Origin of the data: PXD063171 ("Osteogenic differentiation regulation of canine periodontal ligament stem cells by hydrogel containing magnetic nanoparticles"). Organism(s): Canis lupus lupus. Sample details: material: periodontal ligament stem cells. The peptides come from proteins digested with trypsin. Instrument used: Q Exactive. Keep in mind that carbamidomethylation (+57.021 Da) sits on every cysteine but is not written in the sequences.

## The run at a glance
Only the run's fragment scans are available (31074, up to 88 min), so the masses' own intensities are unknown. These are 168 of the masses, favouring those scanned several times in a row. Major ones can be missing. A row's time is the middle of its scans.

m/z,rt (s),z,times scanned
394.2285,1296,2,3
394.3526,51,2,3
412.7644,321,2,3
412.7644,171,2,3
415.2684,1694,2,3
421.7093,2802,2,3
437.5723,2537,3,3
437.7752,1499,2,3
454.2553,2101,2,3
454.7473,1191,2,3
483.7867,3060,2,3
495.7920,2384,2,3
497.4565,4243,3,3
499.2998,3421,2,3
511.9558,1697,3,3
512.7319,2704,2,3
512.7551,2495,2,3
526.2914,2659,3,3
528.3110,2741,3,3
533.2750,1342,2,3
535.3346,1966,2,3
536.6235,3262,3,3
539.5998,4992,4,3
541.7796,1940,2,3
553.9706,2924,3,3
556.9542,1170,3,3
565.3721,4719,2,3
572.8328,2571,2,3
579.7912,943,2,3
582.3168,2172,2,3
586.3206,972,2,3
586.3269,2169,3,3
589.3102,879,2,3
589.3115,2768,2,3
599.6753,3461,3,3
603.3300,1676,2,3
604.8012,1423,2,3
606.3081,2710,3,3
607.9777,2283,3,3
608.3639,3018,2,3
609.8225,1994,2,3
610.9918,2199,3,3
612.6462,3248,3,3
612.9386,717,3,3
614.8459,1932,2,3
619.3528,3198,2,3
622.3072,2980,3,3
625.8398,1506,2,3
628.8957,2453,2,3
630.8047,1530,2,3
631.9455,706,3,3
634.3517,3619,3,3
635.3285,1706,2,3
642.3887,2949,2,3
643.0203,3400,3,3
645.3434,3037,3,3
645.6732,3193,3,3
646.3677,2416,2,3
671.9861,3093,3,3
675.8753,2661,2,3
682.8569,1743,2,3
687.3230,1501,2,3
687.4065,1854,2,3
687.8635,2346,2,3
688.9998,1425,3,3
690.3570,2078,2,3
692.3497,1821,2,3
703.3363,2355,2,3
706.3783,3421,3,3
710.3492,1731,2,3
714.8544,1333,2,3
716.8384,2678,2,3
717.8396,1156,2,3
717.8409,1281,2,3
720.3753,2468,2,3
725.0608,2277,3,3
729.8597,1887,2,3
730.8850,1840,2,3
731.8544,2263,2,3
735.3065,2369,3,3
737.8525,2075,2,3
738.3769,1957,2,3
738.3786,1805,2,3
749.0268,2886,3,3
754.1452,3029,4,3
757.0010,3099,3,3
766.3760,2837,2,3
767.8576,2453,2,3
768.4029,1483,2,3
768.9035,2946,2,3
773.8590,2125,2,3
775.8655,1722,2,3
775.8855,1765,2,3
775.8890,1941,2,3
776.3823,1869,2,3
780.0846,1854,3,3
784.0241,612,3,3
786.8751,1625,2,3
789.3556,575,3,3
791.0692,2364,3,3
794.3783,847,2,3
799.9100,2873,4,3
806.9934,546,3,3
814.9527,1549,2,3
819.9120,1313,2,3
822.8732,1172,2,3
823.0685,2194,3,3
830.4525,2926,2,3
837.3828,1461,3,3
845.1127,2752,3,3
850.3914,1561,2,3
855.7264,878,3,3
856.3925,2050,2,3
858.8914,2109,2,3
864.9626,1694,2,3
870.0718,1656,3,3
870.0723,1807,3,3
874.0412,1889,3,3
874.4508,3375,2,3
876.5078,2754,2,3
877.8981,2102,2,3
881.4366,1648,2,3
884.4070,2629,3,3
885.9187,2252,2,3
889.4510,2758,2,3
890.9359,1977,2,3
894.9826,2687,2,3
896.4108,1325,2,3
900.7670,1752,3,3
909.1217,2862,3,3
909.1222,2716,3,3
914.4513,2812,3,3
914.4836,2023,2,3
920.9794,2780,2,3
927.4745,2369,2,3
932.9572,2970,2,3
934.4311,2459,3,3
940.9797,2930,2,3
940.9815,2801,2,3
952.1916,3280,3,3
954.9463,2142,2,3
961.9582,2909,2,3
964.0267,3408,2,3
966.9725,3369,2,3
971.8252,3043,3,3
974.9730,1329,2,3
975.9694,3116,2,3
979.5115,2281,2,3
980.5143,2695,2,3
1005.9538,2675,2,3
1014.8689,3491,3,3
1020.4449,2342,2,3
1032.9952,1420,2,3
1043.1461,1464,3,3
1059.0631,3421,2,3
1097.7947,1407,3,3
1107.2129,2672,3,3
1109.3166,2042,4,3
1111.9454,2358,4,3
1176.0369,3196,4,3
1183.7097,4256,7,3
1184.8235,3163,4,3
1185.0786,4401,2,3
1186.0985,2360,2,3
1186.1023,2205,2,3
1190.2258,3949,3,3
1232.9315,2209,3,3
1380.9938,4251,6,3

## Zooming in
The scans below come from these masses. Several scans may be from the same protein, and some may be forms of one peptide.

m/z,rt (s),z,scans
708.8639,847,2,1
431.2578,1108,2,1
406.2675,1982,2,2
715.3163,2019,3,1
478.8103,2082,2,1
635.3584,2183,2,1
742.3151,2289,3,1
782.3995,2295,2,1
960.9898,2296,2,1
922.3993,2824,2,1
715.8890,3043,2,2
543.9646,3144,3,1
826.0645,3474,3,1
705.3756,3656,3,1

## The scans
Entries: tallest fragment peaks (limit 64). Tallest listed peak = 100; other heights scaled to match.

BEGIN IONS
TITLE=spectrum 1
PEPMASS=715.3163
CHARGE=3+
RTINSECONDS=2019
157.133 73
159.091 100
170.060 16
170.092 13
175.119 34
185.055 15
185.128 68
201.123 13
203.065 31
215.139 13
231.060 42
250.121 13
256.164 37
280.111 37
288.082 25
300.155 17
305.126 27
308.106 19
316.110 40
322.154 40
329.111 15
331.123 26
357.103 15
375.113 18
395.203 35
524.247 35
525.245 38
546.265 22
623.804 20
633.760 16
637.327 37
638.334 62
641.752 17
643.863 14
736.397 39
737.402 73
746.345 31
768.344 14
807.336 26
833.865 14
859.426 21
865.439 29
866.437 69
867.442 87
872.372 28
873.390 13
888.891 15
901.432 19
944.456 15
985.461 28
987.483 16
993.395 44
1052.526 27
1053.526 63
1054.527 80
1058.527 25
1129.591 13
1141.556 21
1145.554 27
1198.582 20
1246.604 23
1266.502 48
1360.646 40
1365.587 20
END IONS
Candidate: WYQMGIVSWGEGCDRDGK
Certainty: 90%
Not ruled out: none
From: Prothrombin (F2, P00735, Bos taurus), a common contaminant
Ion assignments: y7 (807.34), y9 (993.40), y11 (1266.50), y11(2+) (633.76), y12 (1365.59), y14(2+) (768.34), y15(2+) (833.87), y16-H2O(2+) (888.89), a2 (322.15), imm. W (159.09)

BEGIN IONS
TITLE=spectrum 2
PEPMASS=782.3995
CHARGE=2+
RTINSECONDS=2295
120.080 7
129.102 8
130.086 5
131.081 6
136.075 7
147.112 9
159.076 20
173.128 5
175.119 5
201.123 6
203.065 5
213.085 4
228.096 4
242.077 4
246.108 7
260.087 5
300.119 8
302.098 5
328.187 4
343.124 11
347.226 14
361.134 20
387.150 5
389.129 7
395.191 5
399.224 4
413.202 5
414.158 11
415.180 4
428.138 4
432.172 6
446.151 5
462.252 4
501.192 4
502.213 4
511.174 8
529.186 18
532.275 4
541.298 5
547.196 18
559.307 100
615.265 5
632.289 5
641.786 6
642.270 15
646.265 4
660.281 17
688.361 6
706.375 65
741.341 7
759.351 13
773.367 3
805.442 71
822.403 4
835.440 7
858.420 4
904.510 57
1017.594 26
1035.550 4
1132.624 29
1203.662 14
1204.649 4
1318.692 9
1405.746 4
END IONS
Candidate: TGSDADLVVFPDSLK
Certainty: 99%
Not ruled out: none
From: 2'-5' oligoadenylate synthase (OAS2, A0A8C0RU81)
Ion assignments: y1 (147.11), y3 (347.23), y4 (462.25), y5 (559.31), y6 (706.38), y7 (805.44), y8 (904.51), y9 (1017.59), y10 (1132.62), y11 (1203.66), y12 (1318.69), b2 (159.08), b3 (246.11), b4 (361.13), b5 (432.17), b6 (547.20), b7 (660.28), b8 (759.35), b9 (858.42), y1-H2O (129.10), y1-NH3 (130.09), y5-H2O (541.30), y6-H2O (688.36), b3-H2O (228.10), b4-H2O (343.12), b5-H2O (414.16), b6-H2O (529.19), b7-H2O (642.27), b8-H2O (741.34), a2 (131.08), a7 (632.29), internal SL-CO (173.13), internal SL (201.12), internal SD (203.07), internal PD (213.09), internal GSD-H2O (242.08), internal GSD (260.09), internal PDS (300.12), internal DAD (302.10), internal DLV (328.19), internal SDAD (389.13), internal ADLV (399.22), internal PDSL (413.20), internal DADL (415.18), imm. F (120.08)

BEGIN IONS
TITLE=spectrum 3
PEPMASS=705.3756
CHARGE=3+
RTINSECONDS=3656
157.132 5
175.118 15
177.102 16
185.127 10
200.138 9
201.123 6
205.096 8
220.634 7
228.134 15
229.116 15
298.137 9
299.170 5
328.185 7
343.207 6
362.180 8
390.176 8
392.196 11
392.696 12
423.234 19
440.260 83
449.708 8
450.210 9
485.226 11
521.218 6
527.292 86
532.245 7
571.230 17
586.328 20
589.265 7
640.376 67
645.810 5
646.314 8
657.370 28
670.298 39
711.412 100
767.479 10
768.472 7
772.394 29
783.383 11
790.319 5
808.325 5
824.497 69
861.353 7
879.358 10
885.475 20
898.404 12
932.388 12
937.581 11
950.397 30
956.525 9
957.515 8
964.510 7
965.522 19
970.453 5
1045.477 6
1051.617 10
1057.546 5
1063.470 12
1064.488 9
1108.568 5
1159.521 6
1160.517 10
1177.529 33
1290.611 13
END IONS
Candidate: GFGGAMTDAAALNILALSPPAR
Certainty: 99%
Not ruled out: none
From: Glucosylceramidase (GBA1, A0A8C0PPX6)
Ion assignments: y1 (175.12), y3 (343.21), y4 (440.26), y4(2+) (220.63), y5 (527.29), y6 (640.38), y7 (711.41), y8 (824.50), y9 (937.58), y10 (1051.62), b2 (205.10), b5 (390.18), b6 (521.22), b9 (808.33), b10 (879.36), b11 (950.40), b13 (1177.53), b14 (1290.61), y4-NH3 (423.23), b9-H2O (790.32), b10-H2O (861.35), b11-H2O (932.39), b12-H2O (1045.48), b13-H2O (1159.52), a2 (177.10), a5 (362.18), precursor(2+) (1057.55), internal AL-CO (157.13), internal AL (185.13), internal LN-CO (200.14), internal LS (201.12), internal LN (228.13), internal ALN (299.17)

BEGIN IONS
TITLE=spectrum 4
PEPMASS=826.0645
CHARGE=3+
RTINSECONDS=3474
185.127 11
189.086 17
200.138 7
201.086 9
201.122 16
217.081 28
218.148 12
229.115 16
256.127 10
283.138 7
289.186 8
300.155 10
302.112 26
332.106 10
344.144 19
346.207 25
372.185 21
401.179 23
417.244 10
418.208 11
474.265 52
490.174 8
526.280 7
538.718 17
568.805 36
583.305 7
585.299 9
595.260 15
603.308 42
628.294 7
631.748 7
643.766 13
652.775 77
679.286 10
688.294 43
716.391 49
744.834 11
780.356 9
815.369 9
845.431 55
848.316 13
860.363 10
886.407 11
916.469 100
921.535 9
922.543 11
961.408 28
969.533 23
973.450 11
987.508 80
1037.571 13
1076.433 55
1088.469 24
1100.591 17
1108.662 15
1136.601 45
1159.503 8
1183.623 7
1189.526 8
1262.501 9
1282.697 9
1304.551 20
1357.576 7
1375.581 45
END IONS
Candidate: SEDSAKDDIDLDALAAEIEGAGAAK via the M+1 peak
Certainty: 99%
Not ruled out: none
From: Eukaryotic translation initiation factor 5B (A0A8C0NUI3)
Ion assignments: y2 (218.15), y3 (289.19), y4 (346.21), y5 (417.24), y6 (474.27), y7 (603.31), y8 (716.39), y9 (845.43), y10 (916.47), y11 (987.51), y12 (1100.59), b2 (217.08), b3 (332.11), b5 (490.17), b8 (848.32), b9 (961.41), b10 (1076.43), b10(2+) (538.72), b11 (1189.53), b11(2+) (595.26), b12 (1304.55), b12(2+) (652.78), b13 (1375.58), b13(2+) (688.29), b14(2+) (744.83), b15(2+) (780.36), y2-H2O (200.14), y2-NH3 (201.12), y7-H2O (585.30), b12-H2O(2+) (643.77), b13-H2O (1357.58), b13-H2O(2+) (679.29), a2 (189.09), internal AL (185.13), internal AE (201.09), internal DI (229.12), internal LDA (300.16), internal DDI (344.14)

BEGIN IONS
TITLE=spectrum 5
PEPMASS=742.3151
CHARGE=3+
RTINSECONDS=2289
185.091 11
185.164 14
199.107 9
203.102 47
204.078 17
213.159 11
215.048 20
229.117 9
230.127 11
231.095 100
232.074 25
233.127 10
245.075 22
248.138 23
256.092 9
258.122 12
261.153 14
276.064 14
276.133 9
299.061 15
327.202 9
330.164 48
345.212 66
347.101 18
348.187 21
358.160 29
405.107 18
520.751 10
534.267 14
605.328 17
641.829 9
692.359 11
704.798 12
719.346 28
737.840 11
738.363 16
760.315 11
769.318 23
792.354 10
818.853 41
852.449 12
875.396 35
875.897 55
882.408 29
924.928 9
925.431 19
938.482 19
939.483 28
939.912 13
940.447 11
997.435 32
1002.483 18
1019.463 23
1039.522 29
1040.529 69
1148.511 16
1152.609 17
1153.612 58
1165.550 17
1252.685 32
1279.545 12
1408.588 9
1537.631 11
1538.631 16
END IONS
Candidate: ACDELVEEMEHYGQWSGGK
Certainty: 99%
Not ruled out: none
From: Procollagen-lysine,2-oxoglutarate 5-dioxygenase 2 (PLOD2, A0A8C0QGQ1)
Ion assignments: y3 (261.15), y4 (348.19), y5 (534.27), y7 (719.35), y8 (882.41), y9 (1019.46), y10 (1148.51), y11 (1279.55), y12 (1408.59), y12(2+) (704.80), y13 (1537.63), y13(2+) (769.32), y14(2+) (818.85), y15(2+) (875.40), y16(2+) (939.91), y17(2+) (997.44), b2 (232.07), b3 (347.10), y13-H2O(2+) (760.32), a2 (204.08), internal DEL (358.16), internal CDE (405.11), y15(2+) 13C (875.90), y13 13C (1538.63)
Likely interfering peptide: TEVLTSLYEEAVK (2+), giving b2 (231.10), b3 (330.16), y6 (738.36), y8 (938.48), y9 (1039.52), y10 (1152.61), b10 (1165.55)

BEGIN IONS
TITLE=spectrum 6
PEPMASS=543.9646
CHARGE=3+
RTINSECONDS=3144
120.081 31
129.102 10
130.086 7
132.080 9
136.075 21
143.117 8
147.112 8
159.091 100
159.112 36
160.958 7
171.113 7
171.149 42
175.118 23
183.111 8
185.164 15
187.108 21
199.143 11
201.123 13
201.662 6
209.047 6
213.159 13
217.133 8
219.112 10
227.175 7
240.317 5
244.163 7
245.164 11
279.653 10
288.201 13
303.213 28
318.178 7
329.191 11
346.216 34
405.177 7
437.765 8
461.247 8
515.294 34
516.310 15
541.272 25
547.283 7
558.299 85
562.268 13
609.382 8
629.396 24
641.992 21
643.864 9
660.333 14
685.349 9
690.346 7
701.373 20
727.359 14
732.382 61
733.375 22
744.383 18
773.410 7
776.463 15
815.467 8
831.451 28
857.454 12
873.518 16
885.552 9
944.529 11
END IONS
Candidate: VVFAADGILWPDK(+43.01)R
Certainty: 90%
Not ruled out: none
From: Procollagen-lysine,2-oxoglutarate 5-dioxygenase 2 (PLOD2, A0A8C0QGQ1)
Ion assignments: y1 (175.12), y3 (461.25), y4 (558.30), y4(2+) (279.65), y5 (744.38), y6 (857.45), b2 (199.14), b3 (346.22), b7 (660.33), b8 (773.41), y2-NH3 (329.19), y4-NH3 (541.27), y5-NH3 (727.36), a2 (171.15), internal GI-CO (143.12), internal GI (171.11), internal FA (219.11), internal IL (227.18), internal VFA (318.18), internal FAAD (405.18), imm. F (120.08), imm. W (159.09)

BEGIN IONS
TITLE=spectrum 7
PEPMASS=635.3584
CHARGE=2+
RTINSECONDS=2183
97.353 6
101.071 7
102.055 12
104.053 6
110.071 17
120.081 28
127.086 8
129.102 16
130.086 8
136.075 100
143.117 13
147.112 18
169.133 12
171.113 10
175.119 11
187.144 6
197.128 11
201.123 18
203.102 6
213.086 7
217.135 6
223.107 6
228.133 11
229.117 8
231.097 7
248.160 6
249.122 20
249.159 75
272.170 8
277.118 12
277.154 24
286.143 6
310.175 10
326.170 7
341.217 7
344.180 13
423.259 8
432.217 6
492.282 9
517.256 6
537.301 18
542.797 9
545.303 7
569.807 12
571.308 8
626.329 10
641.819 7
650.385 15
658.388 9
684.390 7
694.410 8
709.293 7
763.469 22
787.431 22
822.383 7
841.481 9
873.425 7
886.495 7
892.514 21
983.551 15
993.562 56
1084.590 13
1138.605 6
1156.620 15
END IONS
Candidate: IYTELINLYK
Certainty: 99%
Not ruled out: none
From: 2'-5' oligoadenylate synthase (OAS2, A0A8C0RU81)
Ion assignments: y1 (147.11), y2 (310.18), y3 (423.26), y4 (537.30), y5 (650.39), y6 (763.47), y7 (892.51), y8 (993.56), y9 (1156.62), b2 (277.15), y1-H2O (129.10), y1-NH3 (130.09), y9-H2O (1138.61), y9-H2O(2+) (569.81), a2 (249.16), internal TE-CO (203.10), internal TE-H2O (213.09), internal IN (228.13), internal TE (231.10), internal TEL-H2O (326.17), internal LIN (341.22), internal TEL (344.18), imm. E (102.06), imm. Y (136.08)

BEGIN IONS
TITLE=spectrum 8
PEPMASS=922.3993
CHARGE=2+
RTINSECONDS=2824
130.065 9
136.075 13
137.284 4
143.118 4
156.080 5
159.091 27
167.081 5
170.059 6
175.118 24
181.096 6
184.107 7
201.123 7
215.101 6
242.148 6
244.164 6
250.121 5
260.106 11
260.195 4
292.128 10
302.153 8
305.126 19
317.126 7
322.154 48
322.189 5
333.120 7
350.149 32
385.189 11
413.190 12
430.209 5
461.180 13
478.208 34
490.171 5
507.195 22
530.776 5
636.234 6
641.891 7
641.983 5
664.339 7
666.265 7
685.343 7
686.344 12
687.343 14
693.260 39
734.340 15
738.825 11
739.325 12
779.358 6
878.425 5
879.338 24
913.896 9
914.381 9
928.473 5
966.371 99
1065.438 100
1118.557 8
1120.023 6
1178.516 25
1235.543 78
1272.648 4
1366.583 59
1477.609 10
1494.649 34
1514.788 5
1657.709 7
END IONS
Compared with scan 1, this peptide measures about 300.14 Da lighter. Moved by the same mass: that scan's y7 to 507.20 (y4 here), y9 to 693.26 (y6 here), y11 to 966.37 (y8 here), y12 to 1065.44 (y9 here).
Candidate: WYQMGIVSWGEGCDR
Certainty: 99%
Not ruled out: none
From: Prothrombin (F2, P00735, Bos taurus), a common contaminant
Ion assignments: y1 (175.12), y4 (507.20), y5 (636.23), y6 (693.26), y7 (879.34), y8 (966.37), y9 (1065.44), y10 (1178.52), y11 (1235.54), y12 (1366.58), y13 (1494.65), y14 (1657.71), b2 (350.15), b3 (478.21), b5 (666.27), b6 (779.36), b7 (878.43), y4-NH3 (490.17), y13-NH3 (1477.61), y13-H2O(2+) (738.83), b3-NH3 (461.18), a2 (322.15), internal QM (260.11), internal YQ (292.13), internal MGI (302.15), internal QMG (317.13), internal QMGI (430.21), imm. Y (136.08), imm. W (159.09), y13-H2O(2+) 13C (739.33)

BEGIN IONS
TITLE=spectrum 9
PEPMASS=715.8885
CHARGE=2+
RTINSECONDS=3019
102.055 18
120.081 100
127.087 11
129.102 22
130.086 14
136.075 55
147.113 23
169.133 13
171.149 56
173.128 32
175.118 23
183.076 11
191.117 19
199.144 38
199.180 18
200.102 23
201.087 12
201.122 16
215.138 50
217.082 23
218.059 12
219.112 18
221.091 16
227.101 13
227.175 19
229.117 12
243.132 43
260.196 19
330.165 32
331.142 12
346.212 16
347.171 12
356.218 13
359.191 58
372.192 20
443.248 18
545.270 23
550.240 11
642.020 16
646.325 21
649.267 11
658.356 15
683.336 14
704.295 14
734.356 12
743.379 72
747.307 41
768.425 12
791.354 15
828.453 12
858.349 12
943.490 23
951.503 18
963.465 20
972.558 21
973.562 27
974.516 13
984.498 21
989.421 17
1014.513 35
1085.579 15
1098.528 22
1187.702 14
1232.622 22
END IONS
Relative to scan 6, this peptide measures about 199.11 Da lighter. The peaks in common include that scan's b2 and b3. Shifted by that mass: scan 6's y4 to 359.19 (y3 here), y5 to 545.27 (y4 here), y6 to 658.36 (y5 here).
Candidate: VVFAADGILWPDK
Certainty: 99%
Not ruled out: none
From: Procollagen-lysine,2-oxoglutarate 5-dioxygenase 2 (PLOD2, A0A8C0QGQ1)
Ion assignments: y1 (147.11), y3 (359.19), y4 (545.27), y5 (658.36), y7 (828.45), y8 (943.49), y9 (1014.51), y10 (1085.58), y11 (1232.62), b2 (199.14), b3 (346.21), y1-H2O (129.10), y1-NH3 (130.09), a2 (171.15), imm. F (120.08)

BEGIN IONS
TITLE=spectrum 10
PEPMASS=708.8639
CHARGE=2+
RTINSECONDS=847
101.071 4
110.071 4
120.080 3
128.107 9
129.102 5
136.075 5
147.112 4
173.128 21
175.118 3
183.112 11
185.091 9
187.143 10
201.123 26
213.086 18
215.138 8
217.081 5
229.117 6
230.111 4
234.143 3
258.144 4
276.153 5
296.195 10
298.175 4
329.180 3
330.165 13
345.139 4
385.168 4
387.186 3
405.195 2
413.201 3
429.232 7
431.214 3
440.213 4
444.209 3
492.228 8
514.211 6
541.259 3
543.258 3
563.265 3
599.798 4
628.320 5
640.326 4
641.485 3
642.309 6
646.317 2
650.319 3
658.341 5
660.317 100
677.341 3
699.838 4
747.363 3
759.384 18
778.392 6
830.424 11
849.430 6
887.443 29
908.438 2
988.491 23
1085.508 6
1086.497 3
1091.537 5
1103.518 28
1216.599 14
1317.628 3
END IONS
Candidate: VTLDTGAVPASEEK
Certainty: 99%
Not ruled out: none
From: Eukaryotic translation initiation factor 5B (A0A8C0NUI3)
Ion assignments: y1 (147.11), y2 (276.15), y3 (405.20), y4 (492.23), y5 (563.27), y6 (660.32), y7 (759.38), y8 (830.42), y9 (887.44), y10 (988.49), y11 (1103.52), y12 (1216.60), b2 (201.12), b4 (429.23), b7 (658.34), y1-H2O (129.10), y2-H2O (258.14), y3-H2O (387.19), y6-H2O (642.31), y11-H2O (1085.51), y11-NH3 (1086.50), y11-H2O(2+) (543.26), y12-H2O(2+) (599.80), y13-H2O(2+) (650.32), b2-H2O (183.11), b3-H2O (296.20), b7-H2O (640.33), a2 (173.13), internal TL-CO (187.14), internal TL (215.14), internal DT (217.08), internal LD (229.12), internal TGA (230.11), internal TGAV (329.18), internal TLD (330.17), internal DTGA (345.14), internal PASE (385.17), internal TLDT (431.21), internal PASEE (514.21)

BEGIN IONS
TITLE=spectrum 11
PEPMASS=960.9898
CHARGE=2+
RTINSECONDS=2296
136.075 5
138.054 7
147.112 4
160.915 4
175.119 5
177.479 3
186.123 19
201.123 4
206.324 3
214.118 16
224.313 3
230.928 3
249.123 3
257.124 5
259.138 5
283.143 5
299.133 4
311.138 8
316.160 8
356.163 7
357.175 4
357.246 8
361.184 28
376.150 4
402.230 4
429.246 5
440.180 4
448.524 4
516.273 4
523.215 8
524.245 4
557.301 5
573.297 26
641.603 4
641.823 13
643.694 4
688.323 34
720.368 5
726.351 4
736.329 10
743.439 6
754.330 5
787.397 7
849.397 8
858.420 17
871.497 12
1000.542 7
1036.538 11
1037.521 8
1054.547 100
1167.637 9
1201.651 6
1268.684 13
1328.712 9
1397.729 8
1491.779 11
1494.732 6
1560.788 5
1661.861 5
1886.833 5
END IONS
Candidate: NVFYETLPVAVN(+0.98)GNGPTK
Certainty: 99%
Not ruled out: none
From: Procollagen-lysine,2-oxoglutarate 5-dioxygenase 2 (PLOD2, A0A8C0QGQ1)
Ion assignments: y1 (147.11), y4 (402.23), y5 (516.27), y6 (573.30), y7 (688.32), y8 (787.40), y9 (858.42), y11 (1054.55), y12 (1167.64), y13 (1268.68), y14 (1397.73), y15 (1560.79), b2 (214.12), b3 (361.18), b4 (524.25), b6 (754.33), y11-H2O (1036.54), y11-NH3 (1037.52), b6-H2O (736.33), a2 (186.12), internal FY-CO (283.14), internal FY (311.14), internal FYE (440.18), imm. Y (136.08)

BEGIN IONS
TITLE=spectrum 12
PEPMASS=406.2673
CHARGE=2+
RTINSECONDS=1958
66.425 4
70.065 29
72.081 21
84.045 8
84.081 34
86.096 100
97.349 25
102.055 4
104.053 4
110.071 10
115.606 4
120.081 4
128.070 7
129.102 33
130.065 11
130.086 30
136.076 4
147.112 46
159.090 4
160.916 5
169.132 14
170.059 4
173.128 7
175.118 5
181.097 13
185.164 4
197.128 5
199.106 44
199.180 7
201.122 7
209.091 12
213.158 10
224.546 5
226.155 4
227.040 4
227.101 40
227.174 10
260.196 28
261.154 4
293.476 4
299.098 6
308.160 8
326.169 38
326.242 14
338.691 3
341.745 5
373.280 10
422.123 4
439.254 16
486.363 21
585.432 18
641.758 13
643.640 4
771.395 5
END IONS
Candidate: EPVLILK
Certainty: 99%
Not ruled out: none
From: Receptor-type tyrosine-protein phosphatase eta (PTPRJ, A0A8P0NP06)
Ion assignments: y1 (147.11), y2 (260.20), y3 (373.28), y4 (486.36), y5 (585.43), y6(2+) (341.75), b2 (227.10), b3 (326.17), b4 (439.25), y1-H2O (129.10), y1-NH3 (130.09), b2-H2O (209.09), b3-H2O (308.16), a1 (102.06), a2 (199.11), internal PV-CO (169.13), internal VL-CO (185.16), internal PV (197.13), internal LI-CO (199.18), internal VL (213.16), internal LI (227.17), internal VLI (326.24), imm. P (70.07), imm. V (72.08), imm. E-H2O (84.05), imm. K-NH3 (84.08), imm. L/I (86.10)

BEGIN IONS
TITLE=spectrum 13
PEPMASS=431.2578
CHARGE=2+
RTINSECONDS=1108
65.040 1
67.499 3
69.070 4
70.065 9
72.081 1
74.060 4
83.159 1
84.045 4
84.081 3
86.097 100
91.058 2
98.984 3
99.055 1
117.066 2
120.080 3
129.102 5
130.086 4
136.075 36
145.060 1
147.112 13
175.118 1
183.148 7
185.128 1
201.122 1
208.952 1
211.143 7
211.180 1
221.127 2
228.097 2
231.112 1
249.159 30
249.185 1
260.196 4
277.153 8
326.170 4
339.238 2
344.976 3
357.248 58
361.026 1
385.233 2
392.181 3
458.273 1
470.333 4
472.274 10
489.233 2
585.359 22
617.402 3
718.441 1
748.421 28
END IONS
Candidate: IYIDPLK
Certainty: 99%
Not ruled out: none
From: Procollagen-lysine,2-oxoglutarate 5-dioxygenase 2 (PLOD2, A0A8C0QGQ1)
Ion assignments: y1 (147.11), y2 (260.20), y3 (357.25), y4 (472.27), y5 (585.36), y6 (748.42), b2 (277.15), y1-H2O (129.10), y1-NH3 (130.09), y3-H2O (339.24), a2 (249.16), internal PL-CO (183.15), internal PL (211.14), internal IDP (326.17), internal YID (392.18), internal YIDP (489.23), imm. P (70.07), imm. K-NH3 (84.08), imm. L/I (86.10), imm. Y (136.08)

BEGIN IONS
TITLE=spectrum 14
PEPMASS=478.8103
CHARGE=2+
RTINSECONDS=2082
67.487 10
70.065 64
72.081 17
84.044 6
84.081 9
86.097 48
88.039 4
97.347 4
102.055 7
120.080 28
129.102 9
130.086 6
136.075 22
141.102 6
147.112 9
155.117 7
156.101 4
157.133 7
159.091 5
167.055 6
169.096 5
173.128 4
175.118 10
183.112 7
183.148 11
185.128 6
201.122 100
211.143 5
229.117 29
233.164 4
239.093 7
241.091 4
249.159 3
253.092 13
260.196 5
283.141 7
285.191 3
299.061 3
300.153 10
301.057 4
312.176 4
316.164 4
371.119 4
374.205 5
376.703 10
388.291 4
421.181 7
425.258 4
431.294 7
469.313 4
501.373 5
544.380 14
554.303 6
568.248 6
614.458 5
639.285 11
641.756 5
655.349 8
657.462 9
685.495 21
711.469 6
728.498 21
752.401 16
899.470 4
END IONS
Candidate: DIALLK(+43.01)LK
Certainty: 85%
Not ruled out: none
From: Prothrombin (F2, P00735, Bos taurus), a common contaminant
Ion assignments: y1 (147.11), y2 (260.20), y3 (431.29), y4 (544.38), y5 (657.46), y6 (728.50), b2 (229.12), b3 (300.15), y1-H2O (129.10), y1-NH3 (130.09), y6-NH3 (711.47), a1 (88.04), a2 (201.12), internal ALLK(+43.01) (469.31), imm. K-NH3 (84.08), imm. L/I (86.10)

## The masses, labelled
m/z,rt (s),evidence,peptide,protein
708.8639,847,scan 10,VTLDTGAVPASEEK,Eukaryotic translation initiation factor 5B (A0A8C0NUI3)
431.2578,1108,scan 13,IYIDPLK,PLOD2
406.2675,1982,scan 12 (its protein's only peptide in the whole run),EPVLILK,PTPRJ (rests on one peptide)
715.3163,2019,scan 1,WYQMGIVSWGEGCDRDGK,"F2 of Bos taurus, a contaminant"
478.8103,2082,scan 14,DIALLK(+43.01)LK,"F2 of Bos taurus, a contaminant"
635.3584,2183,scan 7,IYTELINLYK,OAS2
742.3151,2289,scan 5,ACDELVEEMEHYGQWSGGK,PLOD2
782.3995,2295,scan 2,TGSDADLVVFPDSLK,OAS2
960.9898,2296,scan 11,NVFYETLPVAVN(+0.98)GNGPTK,PLOD2
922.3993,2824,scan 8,WYQMGIVSWGEGCDR,"F2 of Bos taurus, a contaminant"
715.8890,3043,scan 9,VVFAADGILWPDK,PLOD2
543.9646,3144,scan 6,VVFAADGILWPDK(+43.01)R,PLOD2
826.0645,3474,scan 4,SEDSAKDDIDLDALAAEIEGAGAAK via the M+1 peak,Eukaryotic translation initiation factor 5B (A0A8C0NUI3)
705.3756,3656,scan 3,GFGGAMTDAAALNILALSPPAR,GBA1

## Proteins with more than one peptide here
- Scans 1, 8 and 14: 3 peptides of Prothrombin (F2, P00735, Bos taurus), a common contaminant. These scans cover residues 465-472 and 585-602 of its 625 residues.
- Scans 2 and 7: 2 peptides of 2'-5' oligoadenylate synthase (OAS2, A0A8C0RU81). These scans cover residues 405-419 and 500-509 of its 717 residues.
- Scans 4 and 10: 2 peptides of Eukaryotic translation initiation factor 5B (A0A8C0NUI3). These scans cover residues 9-33 and 285-298 of its 1298 residues.
- Scans 5, 6, 9, 11 and 13: 5 peptides of Procollagen-lysine,2-oxoglutarate 5-dioxygenase 2 (PLOD2, A0A8C0QGQ1). These scans cover residues 144-157, 206-212, 250-267 and 604-622 of its 766 residues.